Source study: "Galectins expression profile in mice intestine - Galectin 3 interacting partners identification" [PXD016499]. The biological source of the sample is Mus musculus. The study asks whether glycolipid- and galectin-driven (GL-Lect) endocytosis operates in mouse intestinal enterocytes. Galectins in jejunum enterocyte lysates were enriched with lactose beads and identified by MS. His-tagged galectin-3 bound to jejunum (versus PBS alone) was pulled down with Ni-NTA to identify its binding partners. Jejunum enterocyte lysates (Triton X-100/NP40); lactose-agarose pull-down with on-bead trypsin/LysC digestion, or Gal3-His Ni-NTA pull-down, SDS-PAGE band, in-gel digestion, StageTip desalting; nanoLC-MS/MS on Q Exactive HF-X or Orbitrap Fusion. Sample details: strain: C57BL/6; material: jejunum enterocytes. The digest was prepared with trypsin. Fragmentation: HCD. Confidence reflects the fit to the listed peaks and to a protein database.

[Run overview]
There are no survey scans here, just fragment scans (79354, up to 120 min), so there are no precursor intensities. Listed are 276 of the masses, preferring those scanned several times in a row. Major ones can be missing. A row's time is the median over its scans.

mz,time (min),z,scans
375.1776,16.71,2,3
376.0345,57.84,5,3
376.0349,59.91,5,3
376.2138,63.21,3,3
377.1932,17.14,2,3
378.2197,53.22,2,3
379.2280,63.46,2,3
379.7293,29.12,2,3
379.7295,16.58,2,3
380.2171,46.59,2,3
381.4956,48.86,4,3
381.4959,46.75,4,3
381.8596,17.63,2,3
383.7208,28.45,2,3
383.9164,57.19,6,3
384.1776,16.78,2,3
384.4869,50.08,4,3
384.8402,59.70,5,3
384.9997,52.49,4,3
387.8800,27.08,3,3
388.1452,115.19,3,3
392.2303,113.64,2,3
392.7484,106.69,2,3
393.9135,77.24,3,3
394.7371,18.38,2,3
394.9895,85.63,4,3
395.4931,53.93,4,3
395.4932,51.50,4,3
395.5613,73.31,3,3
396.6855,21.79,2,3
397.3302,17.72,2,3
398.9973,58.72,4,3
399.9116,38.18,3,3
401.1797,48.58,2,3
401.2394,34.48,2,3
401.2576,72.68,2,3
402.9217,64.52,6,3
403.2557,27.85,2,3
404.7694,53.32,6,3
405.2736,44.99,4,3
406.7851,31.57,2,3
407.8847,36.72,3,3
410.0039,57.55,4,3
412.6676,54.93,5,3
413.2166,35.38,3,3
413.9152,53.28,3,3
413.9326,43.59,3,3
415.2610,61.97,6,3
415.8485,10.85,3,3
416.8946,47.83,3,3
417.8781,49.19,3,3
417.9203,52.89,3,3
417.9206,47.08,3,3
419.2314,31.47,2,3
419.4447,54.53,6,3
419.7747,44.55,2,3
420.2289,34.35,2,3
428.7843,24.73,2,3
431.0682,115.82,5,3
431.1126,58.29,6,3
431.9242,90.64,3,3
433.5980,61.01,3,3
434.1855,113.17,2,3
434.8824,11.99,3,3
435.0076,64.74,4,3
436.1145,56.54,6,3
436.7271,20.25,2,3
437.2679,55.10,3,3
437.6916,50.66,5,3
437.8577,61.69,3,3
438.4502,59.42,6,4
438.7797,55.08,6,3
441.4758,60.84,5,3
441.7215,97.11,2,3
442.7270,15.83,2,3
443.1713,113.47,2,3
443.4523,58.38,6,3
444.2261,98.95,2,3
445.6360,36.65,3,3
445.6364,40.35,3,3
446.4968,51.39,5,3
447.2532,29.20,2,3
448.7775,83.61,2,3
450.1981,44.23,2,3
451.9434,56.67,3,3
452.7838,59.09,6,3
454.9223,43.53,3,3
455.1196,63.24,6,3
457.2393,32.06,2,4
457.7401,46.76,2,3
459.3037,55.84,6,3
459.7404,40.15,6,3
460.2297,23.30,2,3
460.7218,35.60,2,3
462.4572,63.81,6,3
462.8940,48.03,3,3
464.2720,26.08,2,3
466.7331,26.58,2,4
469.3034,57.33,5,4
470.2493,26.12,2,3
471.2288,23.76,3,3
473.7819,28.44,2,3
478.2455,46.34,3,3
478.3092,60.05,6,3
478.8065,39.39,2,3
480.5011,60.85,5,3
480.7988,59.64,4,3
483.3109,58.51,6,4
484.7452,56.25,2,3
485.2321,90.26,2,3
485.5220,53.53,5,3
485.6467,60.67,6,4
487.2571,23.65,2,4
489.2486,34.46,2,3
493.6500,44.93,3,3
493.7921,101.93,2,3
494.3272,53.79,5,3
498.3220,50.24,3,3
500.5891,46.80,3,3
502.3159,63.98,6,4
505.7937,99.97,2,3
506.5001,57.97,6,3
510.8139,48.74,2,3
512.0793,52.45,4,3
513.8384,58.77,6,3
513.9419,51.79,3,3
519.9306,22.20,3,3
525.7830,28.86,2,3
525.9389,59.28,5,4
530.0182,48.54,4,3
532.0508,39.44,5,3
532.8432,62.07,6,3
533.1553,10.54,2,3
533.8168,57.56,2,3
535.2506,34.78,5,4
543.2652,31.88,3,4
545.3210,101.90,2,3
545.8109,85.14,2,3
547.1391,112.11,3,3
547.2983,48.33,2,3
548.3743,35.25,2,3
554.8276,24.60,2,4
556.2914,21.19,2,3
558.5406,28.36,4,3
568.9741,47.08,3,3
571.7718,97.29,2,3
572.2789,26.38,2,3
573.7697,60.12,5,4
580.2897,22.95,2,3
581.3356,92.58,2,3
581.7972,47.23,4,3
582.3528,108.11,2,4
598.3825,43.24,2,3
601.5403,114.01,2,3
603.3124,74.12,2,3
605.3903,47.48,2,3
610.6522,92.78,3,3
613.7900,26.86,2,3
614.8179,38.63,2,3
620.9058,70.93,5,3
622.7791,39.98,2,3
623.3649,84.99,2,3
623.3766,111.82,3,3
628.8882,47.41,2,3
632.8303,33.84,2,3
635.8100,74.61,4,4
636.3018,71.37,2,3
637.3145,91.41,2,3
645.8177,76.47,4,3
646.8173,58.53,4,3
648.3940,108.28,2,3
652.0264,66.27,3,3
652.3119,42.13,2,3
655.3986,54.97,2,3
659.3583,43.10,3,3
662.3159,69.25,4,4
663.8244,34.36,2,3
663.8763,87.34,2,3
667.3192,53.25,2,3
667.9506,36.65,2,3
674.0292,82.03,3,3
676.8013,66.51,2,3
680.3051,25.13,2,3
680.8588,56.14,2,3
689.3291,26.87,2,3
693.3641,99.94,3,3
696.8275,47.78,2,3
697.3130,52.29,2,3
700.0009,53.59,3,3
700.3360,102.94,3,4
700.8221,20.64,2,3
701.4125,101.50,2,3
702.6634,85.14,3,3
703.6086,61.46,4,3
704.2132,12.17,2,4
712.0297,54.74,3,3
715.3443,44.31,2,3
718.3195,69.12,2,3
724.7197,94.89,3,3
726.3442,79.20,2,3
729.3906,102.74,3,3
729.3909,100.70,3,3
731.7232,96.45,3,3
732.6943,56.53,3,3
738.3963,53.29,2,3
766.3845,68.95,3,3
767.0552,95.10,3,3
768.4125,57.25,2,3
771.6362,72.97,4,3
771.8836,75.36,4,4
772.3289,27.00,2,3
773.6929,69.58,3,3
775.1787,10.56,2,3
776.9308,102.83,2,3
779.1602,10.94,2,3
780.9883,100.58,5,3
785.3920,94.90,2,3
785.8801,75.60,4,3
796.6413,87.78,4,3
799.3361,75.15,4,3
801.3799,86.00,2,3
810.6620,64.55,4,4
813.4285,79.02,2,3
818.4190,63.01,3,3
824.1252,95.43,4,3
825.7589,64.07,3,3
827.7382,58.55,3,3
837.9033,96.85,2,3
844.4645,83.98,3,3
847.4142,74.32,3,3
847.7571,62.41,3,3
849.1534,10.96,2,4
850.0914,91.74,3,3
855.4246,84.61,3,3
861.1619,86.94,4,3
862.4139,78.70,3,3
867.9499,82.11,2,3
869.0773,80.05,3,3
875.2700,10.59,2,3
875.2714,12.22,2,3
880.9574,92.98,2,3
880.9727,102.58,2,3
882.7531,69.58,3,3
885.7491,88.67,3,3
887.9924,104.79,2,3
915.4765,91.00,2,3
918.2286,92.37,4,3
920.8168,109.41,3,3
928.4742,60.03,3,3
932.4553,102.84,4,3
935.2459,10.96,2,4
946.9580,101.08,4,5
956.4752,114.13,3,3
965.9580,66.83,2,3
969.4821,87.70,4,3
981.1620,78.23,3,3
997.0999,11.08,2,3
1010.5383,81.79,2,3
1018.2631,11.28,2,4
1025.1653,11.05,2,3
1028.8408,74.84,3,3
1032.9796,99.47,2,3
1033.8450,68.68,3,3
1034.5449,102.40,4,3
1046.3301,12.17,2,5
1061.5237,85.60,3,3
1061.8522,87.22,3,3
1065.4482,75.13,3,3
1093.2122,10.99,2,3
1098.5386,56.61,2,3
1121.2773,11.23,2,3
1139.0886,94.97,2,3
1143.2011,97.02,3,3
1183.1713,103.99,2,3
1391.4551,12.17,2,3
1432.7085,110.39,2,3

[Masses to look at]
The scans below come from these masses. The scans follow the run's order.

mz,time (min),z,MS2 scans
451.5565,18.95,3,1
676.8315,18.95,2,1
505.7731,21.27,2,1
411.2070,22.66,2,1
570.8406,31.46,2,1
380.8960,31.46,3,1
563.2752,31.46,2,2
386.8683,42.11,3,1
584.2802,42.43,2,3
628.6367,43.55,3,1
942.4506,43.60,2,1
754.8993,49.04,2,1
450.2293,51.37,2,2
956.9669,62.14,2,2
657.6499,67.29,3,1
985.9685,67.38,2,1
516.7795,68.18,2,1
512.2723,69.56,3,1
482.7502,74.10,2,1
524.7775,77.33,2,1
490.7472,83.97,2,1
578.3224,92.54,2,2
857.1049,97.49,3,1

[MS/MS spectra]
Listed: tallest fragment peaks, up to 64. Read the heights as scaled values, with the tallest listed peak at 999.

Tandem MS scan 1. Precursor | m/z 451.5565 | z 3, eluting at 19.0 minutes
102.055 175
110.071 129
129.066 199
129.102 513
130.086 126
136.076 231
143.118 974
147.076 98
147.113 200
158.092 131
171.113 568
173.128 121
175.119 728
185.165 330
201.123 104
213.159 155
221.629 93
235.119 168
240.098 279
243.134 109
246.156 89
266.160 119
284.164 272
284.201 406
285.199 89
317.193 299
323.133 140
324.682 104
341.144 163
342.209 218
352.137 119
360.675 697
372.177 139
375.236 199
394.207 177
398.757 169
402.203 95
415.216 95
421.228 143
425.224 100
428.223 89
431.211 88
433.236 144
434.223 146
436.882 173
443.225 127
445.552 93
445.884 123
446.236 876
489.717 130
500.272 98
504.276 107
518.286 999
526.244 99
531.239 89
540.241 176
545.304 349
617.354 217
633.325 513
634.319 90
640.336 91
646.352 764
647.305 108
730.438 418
Sequence: RREYDEETVR
ID confidence: near certain, 99%
Fragment assignments:
| m/z | ion |
|---|---|
| 102.055 | imm E |
| 136.076 | imm Y |
| 158.092 | y1-NH3 |
| 175.119 | y1 |
| 221.629 | b3++ |
| 360.675 | b5++ |
| 375.236 | y3 |
| 425.224 | b3-NH3 |
| 445.552 | prec-H2O+++ |
| 445.884 | prec-NH3+++ |
| 489.717 | b7++ |
| 504.276 | y4 |
| 531.239 | b8-H2O++ |
| 540.241 | b8++ |
| 633.325 | y5 |
Probably co-isolated: AVLVPHHK/2 at m/z 450.77, with y1 147.113, b2 171.113, y3 421.228, y4 518.286, y5 617.354, y6 730.438

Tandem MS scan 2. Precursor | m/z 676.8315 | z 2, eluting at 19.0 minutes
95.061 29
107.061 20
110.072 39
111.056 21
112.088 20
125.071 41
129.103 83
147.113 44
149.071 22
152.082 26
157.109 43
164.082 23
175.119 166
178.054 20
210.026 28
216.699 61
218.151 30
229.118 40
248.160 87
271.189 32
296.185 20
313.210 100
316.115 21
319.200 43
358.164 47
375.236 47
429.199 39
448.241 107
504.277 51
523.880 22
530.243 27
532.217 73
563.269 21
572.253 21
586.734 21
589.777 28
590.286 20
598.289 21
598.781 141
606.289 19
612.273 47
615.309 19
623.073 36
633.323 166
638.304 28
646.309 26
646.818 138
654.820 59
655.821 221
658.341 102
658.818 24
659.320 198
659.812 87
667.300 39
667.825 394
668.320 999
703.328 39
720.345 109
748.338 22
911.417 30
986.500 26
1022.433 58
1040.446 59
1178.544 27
Same neutral mass as scan 1, at another charge and at about the same time. The peaks in common include scan 1's y1, y3, y4 and y5.
Sequence: RREYDEETVR
ID confidence: near certain, 99%
Fragment assignments:
| m/z | ion |
|---|---|
| 112.088 | imm R-NH3 |
| 157.109 | y1-H2O |
| 175.119 | y1 |
| 296.185 | b2-NH3 |
| 313.210 | b2 |
| 375.236 | y3 |
| 504.277 | y4 |
| 589.777 | b9++ |
| 598.781 | y9++ |
| 615.309 | y5-H2O |
| 633.323 | y5 |
| 667.825 | prec-H2O++ |
| 668.320 | prec-NH3++ |
| 720.345 | b5 |
| 748.338 | y6 |
| 911.417 | y7 |
| 1022.433 | y8-H2O |
| 1040.446 | y8 |
| 1178.544 | b9 |

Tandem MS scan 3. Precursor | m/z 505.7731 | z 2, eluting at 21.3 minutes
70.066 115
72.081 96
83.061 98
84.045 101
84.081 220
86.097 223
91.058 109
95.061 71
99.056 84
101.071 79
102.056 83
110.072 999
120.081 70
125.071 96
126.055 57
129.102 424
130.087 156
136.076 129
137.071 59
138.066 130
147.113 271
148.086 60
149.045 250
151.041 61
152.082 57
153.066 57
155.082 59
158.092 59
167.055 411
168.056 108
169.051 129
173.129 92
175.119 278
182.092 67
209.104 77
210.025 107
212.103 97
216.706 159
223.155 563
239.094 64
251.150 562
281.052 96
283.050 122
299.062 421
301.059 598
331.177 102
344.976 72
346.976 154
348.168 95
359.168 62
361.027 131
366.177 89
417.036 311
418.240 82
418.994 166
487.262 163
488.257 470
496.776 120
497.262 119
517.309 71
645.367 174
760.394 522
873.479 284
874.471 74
Sequence: HLDQVATAR
ID confidence: near certain, 99%
Fragment assignments:
| m/z | ion |
|---|---|
| 72.081 | imm V |
| 84.045 | imm Q-NH3 |
| 86.097 | imm L/I |
| 101.071 | imm Q |
| 110.072 | imm H |
| 158.092 | y1-NH3 |
| 175.119 | y1 |
| 223.155 | a2 |
| 251.150 | b2 |
| 348.168 | b3-H2O |
| 366.177 | b3 |
| 418.240 | y4 |
| 497.262 | prec-NH3++ |
| 517.309 | y5 |
| 645.367 | y6 |
| 760.394 | y7 |
| 873.479 | y8 |

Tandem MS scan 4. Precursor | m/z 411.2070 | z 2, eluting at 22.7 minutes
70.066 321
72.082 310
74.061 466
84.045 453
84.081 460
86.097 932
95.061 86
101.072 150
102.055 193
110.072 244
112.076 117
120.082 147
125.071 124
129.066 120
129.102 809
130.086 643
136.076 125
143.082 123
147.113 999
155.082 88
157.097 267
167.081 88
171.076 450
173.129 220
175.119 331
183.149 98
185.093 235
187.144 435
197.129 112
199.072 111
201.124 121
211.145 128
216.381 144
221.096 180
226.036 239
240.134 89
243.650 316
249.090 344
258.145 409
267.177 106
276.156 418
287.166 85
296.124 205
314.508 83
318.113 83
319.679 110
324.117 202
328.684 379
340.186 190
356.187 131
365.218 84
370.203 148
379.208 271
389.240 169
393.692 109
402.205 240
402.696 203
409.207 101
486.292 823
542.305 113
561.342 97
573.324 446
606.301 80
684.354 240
Sequence: M(+15.99)TSPLEK
ID confidence: near certain, 99%
Fragment assignments:
| m/z | ion |
|---|---|
| 70.066 | imm P |
| 74.061 | imm T |
| 84.045 | imm E-H2O |
| 84.081 | imm K-NH3 |
| 86.097 | imm L/I |
| 102.055 | imm E |
| 129.102 | y1-H2O |
| 130.086 | y1-NH3 |
| 147.113 | y1 |
| 183.149 | internal PL-CO |
| 185.093 | b2-CH4SO |
| 211.145 | internal PL |
| 221.096 | a2 |
| 243.650 | y4++ |
| 249.090 | b2 |
| 258.145 | y2-H2O |
| 276.156 | y2 |
| 287.166 | y5++ |
| 318.113 | b3-H2O |
| 328.684 | y6-H2O++ |
| 340.186 | internal PLE |
| 379.208 | prec-CH4SO++ |
| 389.240 | y3 |
| 402.205 | prec-H2O++ |
| 402.696 | prec-NH3++ |
| 486.292 | y4 |
| 573.324 | y5 |

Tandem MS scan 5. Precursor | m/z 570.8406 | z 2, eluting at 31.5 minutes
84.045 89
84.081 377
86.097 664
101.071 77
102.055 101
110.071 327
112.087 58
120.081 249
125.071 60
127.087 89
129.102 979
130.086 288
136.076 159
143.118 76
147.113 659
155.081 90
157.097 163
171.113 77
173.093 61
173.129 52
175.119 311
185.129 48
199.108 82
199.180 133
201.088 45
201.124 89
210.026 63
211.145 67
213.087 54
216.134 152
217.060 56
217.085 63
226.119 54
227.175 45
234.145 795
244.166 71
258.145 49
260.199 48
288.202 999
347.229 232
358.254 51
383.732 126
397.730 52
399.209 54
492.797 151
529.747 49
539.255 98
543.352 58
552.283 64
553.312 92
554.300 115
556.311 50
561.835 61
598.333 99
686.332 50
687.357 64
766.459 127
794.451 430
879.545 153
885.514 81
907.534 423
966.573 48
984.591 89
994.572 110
Sequence: GVVGREPVLSK
ID confidence: near certain, 99%
Fragment assignments:
| m/z | ion |
|---|---|
| 84.045 | imm E-H2O |
| 84.081 | imm K-NH3 |
| 86.097 | imm L/I |
| 102.055 | imm E |
| 112.087 | imm R-NH3 |
| 129.102 | a2 |
| 130.086 | y1-NH3 |
| 147.113 | y1 |
| 157.097 | b2 |
| 173.129 | internal LS-CO |
| 201.124 | internal LS |
| 216.134 | y2-H2O |
| 234.145 | y2 |
| 347.229 | y3 |
| 397.730 | b8++ |
| 492.797 | y9++ |
| 543.352 | y5 |
| 561.835 | prec-H2O++ |
| 598.333 | b6 |
| 766.459 | a8 |
| 794.451 | b8 |
| 879.545 | a9 |
| 885.514 | y8 |
| 907.534 | b9 |
| 966.573 | y9-H2O |
| 984.591 | y9 |
| 994.572 | b10 |

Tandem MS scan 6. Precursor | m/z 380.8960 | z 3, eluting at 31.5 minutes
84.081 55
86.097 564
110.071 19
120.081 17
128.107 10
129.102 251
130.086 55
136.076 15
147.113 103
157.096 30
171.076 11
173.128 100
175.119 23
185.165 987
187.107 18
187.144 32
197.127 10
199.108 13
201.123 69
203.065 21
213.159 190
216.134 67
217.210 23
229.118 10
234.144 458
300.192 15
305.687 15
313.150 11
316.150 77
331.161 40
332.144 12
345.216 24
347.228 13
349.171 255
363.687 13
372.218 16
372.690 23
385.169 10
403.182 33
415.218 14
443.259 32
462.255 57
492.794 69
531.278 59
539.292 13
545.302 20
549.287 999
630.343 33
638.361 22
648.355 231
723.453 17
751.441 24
The same neutral mass as scan 5, at another charge and at about the same time. The peaks in common include that scan's b2, y1, y2, y3 and y9++.
Sequence: GVVGREPVLSK
ID confidence: near certain, 99%
Fragment assignments:
| m/z | ion |
|---|---|
| 84.081 | imm K-NH3 |
| 86.097 | imm L/I |
| 129.102 | a2 |
| 130.086 | y1-NH3 |
| 147.113 | y1 |
| 157.096 | b2 |
| 216.134 | y2-H2O |
| 234.144 | y2 |
| 300.192 | internal VLS |
| 347.228 | y3 |
| 443.259 | y8++ |
| 492.794 | y9++ |

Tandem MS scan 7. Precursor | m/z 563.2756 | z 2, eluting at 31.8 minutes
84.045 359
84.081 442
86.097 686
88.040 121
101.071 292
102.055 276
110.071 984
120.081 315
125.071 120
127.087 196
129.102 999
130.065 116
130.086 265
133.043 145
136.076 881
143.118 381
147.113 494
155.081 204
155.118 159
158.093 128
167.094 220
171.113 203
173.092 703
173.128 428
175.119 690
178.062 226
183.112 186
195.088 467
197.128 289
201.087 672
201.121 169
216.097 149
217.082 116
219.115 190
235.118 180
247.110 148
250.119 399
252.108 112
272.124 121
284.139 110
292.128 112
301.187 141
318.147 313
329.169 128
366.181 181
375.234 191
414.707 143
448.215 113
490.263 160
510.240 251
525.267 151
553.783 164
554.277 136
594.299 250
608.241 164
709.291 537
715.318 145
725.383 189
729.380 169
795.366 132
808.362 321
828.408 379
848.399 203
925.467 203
Sequence: AEAESLYQSK
ID confidence: near certain, 99%
Fragment assignments:
| m/z | ion |
|---|---|
| 84.045 | imm E-H2O |
| 84.081 | imm K-NH3 |
| 86.097 | imm L/I |
| 101.071 | imm Q |
| 102.055 | imm E |
| 129.102 | y1-H2O |
| 130.086 | y1-NH3 |
| 136.076 | imm Y |
| 147.113 | y1 |
| 173.092 | a2 |
| 201.087 | b2 |
| 272.124 | b3 |
| 525.267 | y4 |
| 725.383 | y6 |
| 925.467 | y8 |

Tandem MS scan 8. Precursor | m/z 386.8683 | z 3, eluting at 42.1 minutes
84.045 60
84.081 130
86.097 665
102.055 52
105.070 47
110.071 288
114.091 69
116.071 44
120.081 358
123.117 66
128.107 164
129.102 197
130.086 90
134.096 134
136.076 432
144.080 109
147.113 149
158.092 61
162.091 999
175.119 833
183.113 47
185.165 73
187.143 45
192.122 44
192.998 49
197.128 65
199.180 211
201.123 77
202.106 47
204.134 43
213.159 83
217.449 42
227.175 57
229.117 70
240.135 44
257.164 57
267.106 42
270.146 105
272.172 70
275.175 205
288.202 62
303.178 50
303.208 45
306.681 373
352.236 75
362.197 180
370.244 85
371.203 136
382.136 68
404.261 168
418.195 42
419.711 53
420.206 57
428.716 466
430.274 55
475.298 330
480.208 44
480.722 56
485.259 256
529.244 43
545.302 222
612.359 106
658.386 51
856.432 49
Sequence: (+42.01)-FIDEHATKR
ID confidence: very likely, 90%
Fragment assignments:
| m/z | ion |
|---|---|
| 84.045 | imm E-H2O |
| 84.081 | imm K-NH3 |
| 86.097 | imm L/I |
| 102.055 | imm E |
| 110.071 | imm H |
| 120.081 | imm F |
| 158.092 | y1-NH3 |
| 162.091 | a1 |
| 175.119 | y1 |
| 201.123 | internal ID-CO |
| 229.117 | internal ID |
| 267.106 | internal EH |
| 275.175 | a2 |
| 306.681 | y5++ |
| 362.197 | y6-H2O++ |
| 371.203 | y6++ |
| 382.136 | internal DEH |
| 404.261 | y3 |
| 418.195 | b3 |
| 419.711 | y7-H2O++ |
| 420.206 | y7-NH3++ |
| 428.716 | y7++ |
| 475.298 | y4 |
| 485.259 | y8++ |
| 612.359 | y5 |
| 856.432 | y7 |

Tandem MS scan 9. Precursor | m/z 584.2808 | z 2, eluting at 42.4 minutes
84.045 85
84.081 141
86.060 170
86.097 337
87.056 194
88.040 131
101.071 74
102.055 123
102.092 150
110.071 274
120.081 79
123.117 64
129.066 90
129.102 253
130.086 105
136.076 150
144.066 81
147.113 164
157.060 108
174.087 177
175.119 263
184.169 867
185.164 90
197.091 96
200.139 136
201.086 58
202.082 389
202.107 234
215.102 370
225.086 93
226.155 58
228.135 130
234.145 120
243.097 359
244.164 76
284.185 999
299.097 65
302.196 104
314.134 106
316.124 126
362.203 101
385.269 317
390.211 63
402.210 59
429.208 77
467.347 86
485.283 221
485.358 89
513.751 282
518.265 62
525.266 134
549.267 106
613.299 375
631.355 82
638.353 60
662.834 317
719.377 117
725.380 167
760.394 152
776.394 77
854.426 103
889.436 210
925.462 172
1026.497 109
Relative to scan 7, this peptide measures about 42.01 Da heavier. Shared peaks include scan 7's y1, y4, y6 and y8. Shifted by that mass: that scan's b2 to 243.097, b3 to 314.134.
Sequence: (+42.01)-AEAESLYQSK
ID confidence: likely, 70%
Close rivals: other [long shot, 30%]
Fragment assignments:
| m/z | ion |
|---|---|
| 84.045 | imm E-H2O |
| 84.081 | imm K-NH3 |
| 86.060 | a1 |
| 86.097 | imm L/I |
| 101.071 | imm Q |
| 102.055 | imm E |
| 129.102 | y1-H2O |
| 130.086 | y1-NH3 |
| 136.076 | imm Y |
| 147.113 | y1 |
| 215.102 | a2 |
| 225.086 | b2-H2O |
| 234.145 | y2 |
| 243.097 | b2 |
| 314.134 | b3 |
| 362.203 | y3 |
| 525.266 | y4 |
| 638.353 | y5 |
| 725.380 | y6 |
| 854.426 | y7 |
| 925.462 | y8 |

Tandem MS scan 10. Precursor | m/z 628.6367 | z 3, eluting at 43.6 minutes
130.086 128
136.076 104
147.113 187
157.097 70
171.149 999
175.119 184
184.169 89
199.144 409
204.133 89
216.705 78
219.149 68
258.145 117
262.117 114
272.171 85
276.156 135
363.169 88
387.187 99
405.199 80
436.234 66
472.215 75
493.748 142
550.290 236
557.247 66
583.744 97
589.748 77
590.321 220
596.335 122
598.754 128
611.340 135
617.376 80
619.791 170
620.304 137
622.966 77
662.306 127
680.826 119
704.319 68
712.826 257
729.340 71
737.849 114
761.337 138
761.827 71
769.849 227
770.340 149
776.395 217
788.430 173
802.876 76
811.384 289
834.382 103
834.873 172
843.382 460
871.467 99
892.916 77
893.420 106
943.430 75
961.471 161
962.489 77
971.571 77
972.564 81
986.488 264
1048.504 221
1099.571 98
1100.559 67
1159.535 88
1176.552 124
Sequence: VVFNTM(+15.99)QSGQWGKEEK
ID confidence: near certain, 99%
Fragment assignments:
| m/z | ion |
|---|---|
| 130.086 | y1-NH3 |
| 147.113 | y1 |
| 171.149 | a2 |
| 199.144 | b2 |
| 258.145 | y2-H2O |
| 262.117 | internal FN |
| 276.156 | y2 |
| 363.169 | internal FNT |
| 387.187 | y3-H2O |
| 405.199 | y3 |
| 622.966 | prec-NH3+++ |
| 662.306 | y11++ |
| 680.826 | y12-CH4SO++ |
| 704.319 | y12-NH3++ |
| 712.826 | y12++ |
| 737.849 | y13-CH4SO++ |
| 761.337 | y13-NH3++ |
| 769.849 | y13++ |
| 776.395 | y6 |
| 811.384 | y14-CH4SO++ |
| 834.382 | y14-H2O++ |
| 834.873 | y14-NH3++ |
| 843.382 | y14++ |
| 892.916 | y15++ |
| 893.420 | y15++ isotope |
| 961.471 | y8 |
| 1048.504 | y9 |
| 1159.535 | y10-NH3 |
| 1176.552 | y10 |

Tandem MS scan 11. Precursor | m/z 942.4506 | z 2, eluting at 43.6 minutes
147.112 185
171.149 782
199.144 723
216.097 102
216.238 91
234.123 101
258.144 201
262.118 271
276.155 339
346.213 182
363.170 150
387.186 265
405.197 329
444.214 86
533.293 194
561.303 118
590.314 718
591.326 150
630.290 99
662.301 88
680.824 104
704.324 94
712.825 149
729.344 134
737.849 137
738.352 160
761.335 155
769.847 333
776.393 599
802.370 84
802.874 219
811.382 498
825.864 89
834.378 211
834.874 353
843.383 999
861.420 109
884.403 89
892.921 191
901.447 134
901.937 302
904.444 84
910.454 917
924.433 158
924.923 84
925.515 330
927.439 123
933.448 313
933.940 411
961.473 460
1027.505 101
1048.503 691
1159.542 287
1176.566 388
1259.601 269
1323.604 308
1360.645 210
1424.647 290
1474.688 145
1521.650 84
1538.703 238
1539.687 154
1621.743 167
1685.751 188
The same neutral mass as scan 10, in a different charge state and at about the same time. Recurring here: scan 10's y8, y9, y10, y11++, y12++, y13++, y14++ and y15++.
Sequence: VVFNTM(+15.99)QSGQWGKEEK
ID confidence: near certain, 99%
Fragment assignments:
| m/z | ion |
|---|---|
| 147.112 | y1 |
| 171.149 | a2 |
| 199.144 | b2 |
| 216.097 | internal NT |
| 234.123 | internal FN-CO |
| 258.144 | y2-H2O |
| 262.118 | internal FN |
| 276.155 | y2 |
| 346.213 | b3 |
| 387.186 | y3-H2O |
| 405.197 | y3 |
| 533.293 | y4 |
| 561.303 | b5 |
| 590.314 | y5 |
| 662.301 | y11++ |
| 680.824 | y12-CH4SO++ |
| 712.825 | y12++ |
| 737.849 | y13-CH4SO++ |
| 738.352 | y13-CH4SO++ isotope |
| 761.335 | y13-NH3++ |
| 769.847 | y13++ |
| 776.393 | y6 |
| 811.382 | y14-CH4SO++ |
| 834.378 | y14-H2O++ |
| 834.874 | y14-NH3++ |
| 843.383 | y14++ |
| 884.403 | y15-NH3++ |
| 892.921 | y15++ |
| 904.444 | y7 |
| 910.454 | prec-CH4SO++ |
| 933.448 | prec-H2O++ |
| 933.940 | prec-NH3++ |
| 961.473 | y8 |
| 1048.503 | y9 |
| 1159.542 | y10-NH3 |
| 1176.566 | y10 |
| 1259.601 | y11-CH4SO |
| 1323.604 | y11 |
| 1360.645 | y12-CH4SO |
| 1424.647 | y12 |
| 1474.688 | y13-CH4SO |
| 1521.650 | y13-NH3 |
| 1538.703 | y13 |
| 1685.751 | y14 |

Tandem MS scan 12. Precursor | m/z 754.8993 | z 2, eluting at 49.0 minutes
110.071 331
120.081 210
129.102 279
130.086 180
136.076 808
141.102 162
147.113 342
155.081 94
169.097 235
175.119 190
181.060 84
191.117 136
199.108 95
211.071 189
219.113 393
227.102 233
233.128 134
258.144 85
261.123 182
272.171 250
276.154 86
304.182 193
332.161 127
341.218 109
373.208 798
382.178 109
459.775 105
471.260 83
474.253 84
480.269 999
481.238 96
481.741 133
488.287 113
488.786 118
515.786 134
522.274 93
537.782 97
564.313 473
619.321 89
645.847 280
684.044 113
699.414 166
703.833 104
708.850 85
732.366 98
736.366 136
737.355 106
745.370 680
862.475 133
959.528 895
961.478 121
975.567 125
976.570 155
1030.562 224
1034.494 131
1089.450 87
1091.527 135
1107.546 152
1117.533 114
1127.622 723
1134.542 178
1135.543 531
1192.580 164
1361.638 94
Sequence: FAYPAPYTTRPPK
ID confidence: near certain, 99%
Fragment assignments:
| m/z | ion |
|---|---|
| 120.081 | imm F |
| 129.102 | y1-H2O |
| 130.086 | y1-NH3 |
| 136.076 | imm Y |
| 141.102 | internal PA-CO |
| 147.113 | y1 |
| 169.097 | internal PA |
| 191.117 | a2 |
| 219.113 | b2 |
| 233.128 | internal YP-CO |
| 261.123 | internal YP |
| 332.161 | internal AYP |
| 341.218 | y3 |
| 382.178 | b3 |
| 471.260 | y8-H2O++ |
| 480.269 | y8++ |
| 515.786 | y9++ |
| 564.313 | y10++ |
| 619.321 | internal PYTTR |
| 645.847 | y11++ |
| 699.414 | y6 |
| 862.475 | y7 |
| 959.528 | y8 |
| 1030.562 | y9 |
| 1127.622 | y10 |

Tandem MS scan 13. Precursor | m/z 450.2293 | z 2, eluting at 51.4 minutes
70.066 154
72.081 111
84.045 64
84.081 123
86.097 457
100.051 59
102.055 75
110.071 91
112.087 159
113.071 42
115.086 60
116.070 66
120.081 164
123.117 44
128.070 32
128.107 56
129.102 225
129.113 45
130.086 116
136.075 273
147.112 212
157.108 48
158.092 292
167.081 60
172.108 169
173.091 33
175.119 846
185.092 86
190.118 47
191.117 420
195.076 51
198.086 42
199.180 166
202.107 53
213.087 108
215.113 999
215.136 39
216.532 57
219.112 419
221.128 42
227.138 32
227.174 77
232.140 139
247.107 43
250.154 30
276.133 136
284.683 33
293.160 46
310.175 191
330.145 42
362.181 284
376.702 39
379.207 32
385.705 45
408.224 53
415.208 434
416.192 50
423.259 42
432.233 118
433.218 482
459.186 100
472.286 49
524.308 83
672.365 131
Sequence: (+26.02)-EGYTIYK
ID confidence: toss-up, 50%
Close rivals: other [toss-up, 50%]
Fragment assignments:
| m/z | ion |
|---|---|
| 84.045 | imm E-H2O |
| 84.081 | imm K-NH3 |
| 86.097 | imm L/I |
| 102.055 | imm E |
| 128.070 | a1 |
| 129.102 | y1-H2O |
| 130.086 | y1-NH3 |
| 136.075 | imm Y |
| 147.112 | y1 |
| 185.092 | a2 |
| 195.076 | b2-H2O |
| 213.087 | b2 |
| 310.175 | y2 |
| 423.259 | y3 |
| 459.186 | b4-H2O |
| 524.308 | y4 |

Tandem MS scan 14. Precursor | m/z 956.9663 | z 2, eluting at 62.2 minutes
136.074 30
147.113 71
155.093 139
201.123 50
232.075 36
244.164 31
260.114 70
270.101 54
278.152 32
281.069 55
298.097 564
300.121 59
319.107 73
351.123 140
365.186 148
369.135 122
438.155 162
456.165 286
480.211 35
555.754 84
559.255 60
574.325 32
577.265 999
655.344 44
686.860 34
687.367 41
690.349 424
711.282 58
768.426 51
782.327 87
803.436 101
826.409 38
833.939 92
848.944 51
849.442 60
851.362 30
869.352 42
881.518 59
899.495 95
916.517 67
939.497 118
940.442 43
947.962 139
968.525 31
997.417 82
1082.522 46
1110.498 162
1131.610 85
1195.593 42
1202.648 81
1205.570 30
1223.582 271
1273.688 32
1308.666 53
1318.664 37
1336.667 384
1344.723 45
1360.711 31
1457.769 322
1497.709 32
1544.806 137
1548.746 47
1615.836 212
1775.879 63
Sequence: HC(+57.02)ASPSAASQLILPDSMK
ID confidence: near certain, 99%
Fragment assignments:
| m/z | ion |
|---|---|
| 147.113 | y1 |
| 232.075 | internal C(+57.02)A |
| 270.101 | a2 |
| 278.152 | y2 |
| 298.097 | b2 |
| 300.121 | internal PDS |
| 319.107 | internal C(+57.02)AS |
| 351.123 | b3-H2O |
| 365.186 | y3 |
| 369.135 | b3 |
| 438.155 | b4-H2O |
| 456.165 | b4 |
| 480.211 | y4 |
| 555.754 | b11++ |
| 559.255 | y5-H2O |
| 577.265 | y5 |
| 690.349 | y6 |
| 711.282 | b7 |
| 782.327 | b8 |
| 803.436 | y7 |
| 869.352 | b9 |
| 899.495 | y8-NH3 |
| 916.517 | y8 |
| 947.962 | prec-H2O++ |
| 997.417 | b10 |
| 1110.498 | b11 |
| 1131.610 | y10 |
| 1195.593 | a12 |
| 1202.648 | y11 |
| 1205.570 | b12-H2O |
| 1223.582 | b12 |
| 1273.688 | y12 |
| 1308.666 | a13 |
| 1318.664 | b13-H2O |
| 1336.667 | b13 |
| 1360.711 | y13 |
| 1457.769 | y14 |
| 1544.806 | y15 |
| 1548.746 | b15 |
| 1615.836 | y16 |
| 1775.879 | y17 |

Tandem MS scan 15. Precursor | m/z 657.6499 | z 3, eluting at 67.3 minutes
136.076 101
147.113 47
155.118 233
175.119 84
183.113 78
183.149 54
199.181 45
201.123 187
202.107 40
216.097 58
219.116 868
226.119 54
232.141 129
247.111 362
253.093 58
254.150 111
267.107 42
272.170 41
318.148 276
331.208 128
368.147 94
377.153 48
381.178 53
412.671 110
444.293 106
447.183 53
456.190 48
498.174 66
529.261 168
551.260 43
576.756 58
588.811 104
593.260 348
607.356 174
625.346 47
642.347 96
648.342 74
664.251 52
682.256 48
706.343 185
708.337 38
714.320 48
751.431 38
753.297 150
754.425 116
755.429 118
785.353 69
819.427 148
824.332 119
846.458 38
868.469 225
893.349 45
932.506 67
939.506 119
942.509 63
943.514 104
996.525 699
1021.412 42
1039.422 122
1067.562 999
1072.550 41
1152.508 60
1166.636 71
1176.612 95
Sequence: (+42.01)-HC(+57.02)ASPSAASQLILPDSM(+15.99)K
ID confidence: likely, 70%
Close rivals: other [long shot, 30%]
Fragment assignments:
| m/z | ion |
|---|---|
| 147.113 | y1 |
| 368.147 | b7-H2O++ |
| 377.153 | b7++ |
| 381.178 | y3 |
| 412.671 | b8++ |
| 447.183 | b9-H2O++ |
| 456.190 | b9++ |
| 498.174 | b4 |
| 529.261 | y5-CH4SO |
| 576.756 | b11++ |
| 593.260 | y5 |
| 642.347 | y6-CH4SO |
| 664.251 | b6-H2O |
| 682.256 | b6 |
| 706.343 | y6 |
| 753.297 | b7 |
| 755.429 | y7-CH4SO |
| 819.427 | y7 |
| 824.332 | b8 |
| 893.349 | b9-H2O |
| 932.506 | y8 |
| 1021.412 | b10-H2O |
| 1039.422 | b10 |
| 1152.508 | b11 |

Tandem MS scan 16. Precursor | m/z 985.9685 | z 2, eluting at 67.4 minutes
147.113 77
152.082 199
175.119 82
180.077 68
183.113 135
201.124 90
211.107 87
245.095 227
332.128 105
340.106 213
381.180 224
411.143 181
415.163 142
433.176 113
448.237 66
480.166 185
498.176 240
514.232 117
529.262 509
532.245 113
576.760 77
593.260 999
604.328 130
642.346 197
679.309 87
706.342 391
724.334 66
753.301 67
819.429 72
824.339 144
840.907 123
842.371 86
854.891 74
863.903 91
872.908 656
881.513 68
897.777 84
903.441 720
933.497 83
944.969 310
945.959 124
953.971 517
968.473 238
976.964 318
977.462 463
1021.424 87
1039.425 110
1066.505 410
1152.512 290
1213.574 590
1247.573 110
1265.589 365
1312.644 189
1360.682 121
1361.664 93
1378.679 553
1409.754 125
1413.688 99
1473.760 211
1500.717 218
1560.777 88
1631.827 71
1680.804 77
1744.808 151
Sequence: (+42.01)-HC(+57.02)ASPSAASQLILPDSM(+15.99)K
ID confidence: likely, 80%
Close rivals: other [long shot, 20%]
Fragment assignments:
| m/z | ion |
|---|---|
| 147.113 | y1 |
| 152.082 | a1 |
| 180.077 | b1 |
| 340.106 | b2 |
| 381.180 | y3 |
| 411.143 | b3 |
| 480.166 | b4-H2O |
| 498.176 | b4 |
| 529.262 | y5-CH4SO |
| 576.760 | b11++ |
| 593.260 | y5 |
| 642.346 | y6-CH4SO |
| 706.342 | y6 |
| 753.301 | b7 |
| 819.429 | y7 |
| 824.339 | b8 |
| 953.971 | prec-CH4SO++ |
| 976.964 | prec-H2O++ |
| 977.462 | prec-NH3++ |
| 1021.424 | b10-H2O |
| 1039.425 | b10 |
| 1152.512 | b11 |
| 1247.573 | b12-H2O |
| 1265.589 | b12 |
| 1360.682 | b13-H2O |
| 1361.664 | b13-NH3 |
| 1378.679 | b13 |
| 1409.754 | y14-CH4SO |
| 1473.760 | y14 |
| 1560.777 | y15 |
| 1631.827 | y16 |

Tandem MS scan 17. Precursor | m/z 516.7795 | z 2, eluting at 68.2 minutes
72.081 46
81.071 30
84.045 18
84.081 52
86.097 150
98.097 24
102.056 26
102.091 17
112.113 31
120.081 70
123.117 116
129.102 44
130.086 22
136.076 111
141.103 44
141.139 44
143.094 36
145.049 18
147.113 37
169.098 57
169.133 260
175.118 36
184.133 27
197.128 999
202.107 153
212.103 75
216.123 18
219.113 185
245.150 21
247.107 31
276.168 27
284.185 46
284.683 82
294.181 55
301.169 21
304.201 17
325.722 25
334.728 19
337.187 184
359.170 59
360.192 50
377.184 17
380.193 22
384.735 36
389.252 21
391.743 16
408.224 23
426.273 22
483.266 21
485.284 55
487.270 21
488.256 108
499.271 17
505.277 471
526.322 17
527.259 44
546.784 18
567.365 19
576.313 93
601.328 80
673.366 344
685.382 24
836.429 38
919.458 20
Sequence: (+26.02)-IGYPAPNFK
ID confidence: likely, 80%
Close rivals: other [long shot, 20%]
Fragment assignments:
| m/z | ion |
|---|---|
| 84.081 | imm K-NH3 |
| 86.097 | imm L/I |
| 112.113 | a1 |
| 120.081 | imm F |
| 129.102 | y1-H2O |
| 130.086 | y1-NH3 |
| 136.076 | imm Y |
| 141.103 | internal PA-CO |
| 147.113 | y1 |
| 169.098 | internal PA |
| 169.133 | a2 |
| 197.128 | b2 |
| 212.103 | internal PN |
| 276.168 | y2-H2O |
| 294.181 | y2 |
| 337.187 | y6++ |
| 359.170 | internal PNF |
| 360.192 | b3 |
| 380.193 | internal PAPN |
| 408.224 | y3 |
| 487.270 | y4-H2O |
| 505.277 | y4 |
| 527.259 | internal PAPNF |
| 576.313 | y5 |
| 673.366 | y6 |
| 836.429 | y7 |

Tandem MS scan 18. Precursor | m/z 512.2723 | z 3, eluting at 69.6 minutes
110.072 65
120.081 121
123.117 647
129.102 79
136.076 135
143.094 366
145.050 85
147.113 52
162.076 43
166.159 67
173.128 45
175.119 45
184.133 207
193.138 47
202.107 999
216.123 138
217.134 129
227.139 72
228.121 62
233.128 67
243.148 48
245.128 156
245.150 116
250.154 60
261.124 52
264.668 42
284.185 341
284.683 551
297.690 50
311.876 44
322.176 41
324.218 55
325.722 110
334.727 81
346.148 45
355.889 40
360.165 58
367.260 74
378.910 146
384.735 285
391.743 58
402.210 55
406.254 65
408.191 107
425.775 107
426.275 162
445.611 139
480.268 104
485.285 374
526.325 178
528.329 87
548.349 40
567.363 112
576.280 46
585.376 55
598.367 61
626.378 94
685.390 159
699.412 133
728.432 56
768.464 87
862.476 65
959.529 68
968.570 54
Sequence: (+26.02)-FAYPAPYTTRPPK
ID confidence: long shot, 35%
Close rivals: other [likely, 65%]
Fragment assignments:
| m/z | ion |
|---|---|
| 120.081 | imm F |
| 129.102 | y1-H2O |
| 136.076 | imm Y |
| 147.113 | y1 |
| 217.134 | a2 |
| 227.139 | y2-NH3 |
| 245.128 | b2 |
| 408.191 | b3 |
| 480.268 | y8++ |
| 576.280 | b5 |
| 598.367 | y5 |
| 699.412 | y6 |
| 862.476 | y7 |
| 959.529 | y8 |

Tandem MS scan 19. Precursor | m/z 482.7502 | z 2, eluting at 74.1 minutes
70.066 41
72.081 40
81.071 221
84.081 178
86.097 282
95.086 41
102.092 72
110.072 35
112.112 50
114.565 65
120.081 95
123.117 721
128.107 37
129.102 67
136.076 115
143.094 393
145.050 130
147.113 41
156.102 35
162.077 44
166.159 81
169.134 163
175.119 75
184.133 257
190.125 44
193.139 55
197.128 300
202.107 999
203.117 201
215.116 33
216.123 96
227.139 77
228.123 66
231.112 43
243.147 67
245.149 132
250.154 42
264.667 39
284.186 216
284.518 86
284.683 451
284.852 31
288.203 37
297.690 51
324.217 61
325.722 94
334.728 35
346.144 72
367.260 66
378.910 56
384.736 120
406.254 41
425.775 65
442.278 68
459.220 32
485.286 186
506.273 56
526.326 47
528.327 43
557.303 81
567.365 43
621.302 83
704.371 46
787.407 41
Sequence: (+26.02)-IGFDAIM(+15.99)R
ID confidence: toss-up, 40%
Close rivals: other [toss-up, 60%]
Fragment assignments:
| m/z | ion |
|---|---|
| 86.097 | imm L/I |
| 112.112 | a1 |
| 120.081 | imm F |
| 169.134 | a2 |
| 175.119 | y1 |
| 197.128 | b2 |
| 442.278 | y4-CH4SO |
| 459.220 | b4 |
| 506.273 | y4 |
| 557.303 | y5-CH4SO |
| 621.302 | y5 |
| 704.371 | y6-CH4SO |

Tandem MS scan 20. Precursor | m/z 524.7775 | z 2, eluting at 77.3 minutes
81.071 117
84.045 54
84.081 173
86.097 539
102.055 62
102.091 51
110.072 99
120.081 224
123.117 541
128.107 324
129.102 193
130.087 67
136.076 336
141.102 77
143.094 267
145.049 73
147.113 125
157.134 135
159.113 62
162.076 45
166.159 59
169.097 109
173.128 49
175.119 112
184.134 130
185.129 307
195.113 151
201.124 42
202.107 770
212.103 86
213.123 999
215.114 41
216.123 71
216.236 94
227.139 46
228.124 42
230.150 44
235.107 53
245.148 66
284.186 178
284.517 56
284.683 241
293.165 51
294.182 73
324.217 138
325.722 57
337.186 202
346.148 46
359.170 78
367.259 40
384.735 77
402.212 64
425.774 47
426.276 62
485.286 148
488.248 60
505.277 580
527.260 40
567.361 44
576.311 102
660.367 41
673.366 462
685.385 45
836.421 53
Sequence: (+42.01)-IGYPAPNFK
ID confidence: likely, 80%
Close rivals: other [long shot, 20%]
Fragment assignments:
| m/z | ion |
|---|---|
| 84.081 | imm K-NH3 |
| 86.097 | imm L/I |
| 120.081 | imm F |
| 128.107 | a1 |
| 129.102 | y1-H2O |
| 130.087 | y1-NH3 |
| 136.076 | imm Y |
| 141.102 | internal PA-CO |
| 147.113 | y1 |
| 169.097 | internal PA |
| 185.129 | a2 |
| 195.113 | b2-H2O |
| 212.103 | internal PN |
| 213.123 | b2 |
| 294.182 | y2 |
| 337.186 | y6++ |
| 359.170 | internal PNF |
| 488.248 | y4-NH3 |
| 505.277 | y4 |
| 527.260 | internal PAPNF |
| 576.311 | y5 |
| 673.366 | y6 |
| 836.421 | y7 |

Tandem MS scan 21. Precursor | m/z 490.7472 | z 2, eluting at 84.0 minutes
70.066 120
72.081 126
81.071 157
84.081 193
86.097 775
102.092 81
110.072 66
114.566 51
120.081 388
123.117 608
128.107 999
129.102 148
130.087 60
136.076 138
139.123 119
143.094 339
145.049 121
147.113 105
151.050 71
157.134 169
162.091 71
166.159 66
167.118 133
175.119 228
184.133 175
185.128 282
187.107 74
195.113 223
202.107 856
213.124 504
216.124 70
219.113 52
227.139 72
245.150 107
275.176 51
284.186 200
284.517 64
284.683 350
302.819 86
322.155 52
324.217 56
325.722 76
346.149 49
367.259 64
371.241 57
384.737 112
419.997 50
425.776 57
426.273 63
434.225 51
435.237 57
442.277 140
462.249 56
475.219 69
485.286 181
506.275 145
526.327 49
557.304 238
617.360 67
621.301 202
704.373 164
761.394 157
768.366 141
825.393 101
Sequence: (+42.01)-IGFDAIM(+15.99)R
ID confidence: very likely, 85%
Close rivals: other [long shot, 15%]
Fragment assignments:
| m/z | ion |
|---|---|
| 86.097 | imm L/I |
| 120.081 | imm F |
| 128.107 | a1 |
| 175.119 | y1 |
| 185.128 | a2 |
| 195.113 | b2-H2O |
| 213.124 | b2 |
| 322.155 | y2 |
| 371.241 | y3-CH4SO |
| 435.237 | y3 |
| 442.277 | y4-CH4SO |
| 475.219 | b4 |
| 506.275 | y4 |
| 557.304 | y5-CH4SO |
| 621.301 | y5 |
| 704.373 | y6-CH4SO |
| 761.394 | y7-CH4SO |
| 768.366 | y6 |
| 825.393 | y7 |

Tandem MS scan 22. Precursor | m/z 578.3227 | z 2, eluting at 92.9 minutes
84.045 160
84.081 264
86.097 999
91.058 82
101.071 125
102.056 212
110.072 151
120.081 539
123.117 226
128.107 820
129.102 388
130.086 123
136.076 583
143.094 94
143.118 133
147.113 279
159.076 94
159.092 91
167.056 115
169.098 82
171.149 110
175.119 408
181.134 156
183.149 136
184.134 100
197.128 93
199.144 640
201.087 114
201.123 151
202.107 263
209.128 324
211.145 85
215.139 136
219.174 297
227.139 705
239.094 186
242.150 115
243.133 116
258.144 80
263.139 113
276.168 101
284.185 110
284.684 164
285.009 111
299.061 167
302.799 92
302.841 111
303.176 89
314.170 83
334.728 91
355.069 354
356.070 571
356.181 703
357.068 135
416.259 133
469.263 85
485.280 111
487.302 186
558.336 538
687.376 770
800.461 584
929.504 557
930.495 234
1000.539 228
Sequence: (+42.01)-LAELEAALQR
ID confidence: very likely, 85%
Close rivals: other [long shot, 15%]
Fragment assignments:
| m/z | ion |
|---|---|
| 84.045 | imm E-H2O |
| 86.097 | imm L/I |
| 101.071 | imm Q |
| 102.056 | imm E |
| 128.107 | a1 |
| 175.119 | y1 |
| 199.144 | a2 |
| 201.087 | internal AE |
| 209.128 | b2-H2O |
| 215.139 | internal EL-CO |
| 227.139 | b2 |
| 242.150 | internal LQ |
| 243.133 | internal EL |
| 303.176 | y2 |
| 314.170 | internal AEL |
| 356.181 | b3 |
| 416.259 | y3 |
| 469.263 | b4 |
| 487.302 | y4 |
| 558.336 | y5 |
| 687.376 | y6 |
| 800.461 | y7 |
| 929.504 | y8 |
| 1000.539 | y9 |

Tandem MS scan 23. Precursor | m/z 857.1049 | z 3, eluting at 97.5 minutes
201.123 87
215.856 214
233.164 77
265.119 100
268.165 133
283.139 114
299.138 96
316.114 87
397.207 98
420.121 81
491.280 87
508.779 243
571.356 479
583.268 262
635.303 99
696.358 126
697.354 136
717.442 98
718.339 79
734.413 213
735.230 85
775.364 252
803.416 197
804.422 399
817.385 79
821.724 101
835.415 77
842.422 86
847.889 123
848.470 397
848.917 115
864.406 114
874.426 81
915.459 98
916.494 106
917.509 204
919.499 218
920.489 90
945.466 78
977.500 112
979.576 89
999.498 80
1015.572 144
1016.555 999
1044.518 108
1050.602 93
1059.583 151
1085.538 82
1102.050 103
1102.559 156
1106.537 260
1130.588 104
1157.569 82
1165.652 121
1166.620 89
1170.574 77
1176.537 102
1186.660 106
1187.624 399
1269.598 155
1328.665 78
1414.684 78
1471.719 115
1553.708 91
Sequence: YTADGKEVLEYLGNPANYPVSIR
ID confidence: near certain, 99%
Fragment assignments:
| m/z | ion |
|---|---|
| 201.123 | internal SI |
| 265.119 | b2 |
| 283.139 | internal NPA |
| 508.779 | y9++ |
| 571.356 | y5 |
| 635.303 | b11++ |
| 734.413 | y6 |
| 817.385 | b15-NH3++ |
| 848.470 | y7 |
| 864.406 | b8 |
| 919.499 | y8 |
| 977.500 | b9 |
| 1016.555 | y9 |
| 1106.537 | b10 |
| 1130.588 | y10 |
| 1170.574 | y11-NH3 |
| 1187.624 | y11 |
| 1269.598 | b11 |

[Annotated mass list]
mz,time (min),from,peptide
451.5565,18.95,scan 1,RREYDEETVR
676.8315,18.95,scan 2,RREYDEETVR
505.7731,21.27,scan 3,HLDQVATAR
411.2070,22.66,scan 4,M(+15.99)TSPLEK
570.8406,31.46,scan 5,GVVGREPVLSK
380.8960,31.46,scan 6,GVVGREPVLSK
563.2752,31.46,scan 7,AEAESLYQSK
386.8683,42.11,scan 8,(+42.01)-FIDEHATKR
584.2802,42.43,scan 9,(+42.01)-AEAESLYQSK (uncertain)
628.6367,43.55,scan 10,VVFNTM(+15.99)QSGQWGKEEK
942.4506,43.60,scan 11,VVFNTM(+15.99)QSGQWGKEEK
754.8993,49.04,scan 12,FAYPAPYTTRPPK
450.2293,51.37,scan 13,(+26.02)-EGYTIYK (only a guess)
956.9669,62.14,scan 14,HC(+57.02)ASPSAASQLILPDSMK
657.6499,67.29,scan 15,(+42.01)-HC(+57.02)ASPSAASQLILPDSM(+15.99)K (uncertain)
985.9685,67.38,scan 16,(+42.01)-HC(+57.02)ASPSAASQLILPDSM(+15.99)K (uncertain)
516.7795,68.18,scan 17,(+26.02)-IGYPAPNFK (uncertain)
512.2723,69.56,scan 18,(+26.02)-FAYPAPYTTRPPK (only a guess)
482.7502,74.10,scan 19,(+26.02)-IGFDAIM(+15.99)R (only a guess)
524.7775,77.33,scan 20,(+42.01)-IGYPAPNFK (uncertain)
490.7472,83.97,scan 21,(+42.01)-IGFDAIM(+15.99)R
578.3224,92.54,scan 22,(+42.01)-LAELEAALQR
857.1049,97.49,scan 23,YTADGKEVLEYLGNPANYPVSIR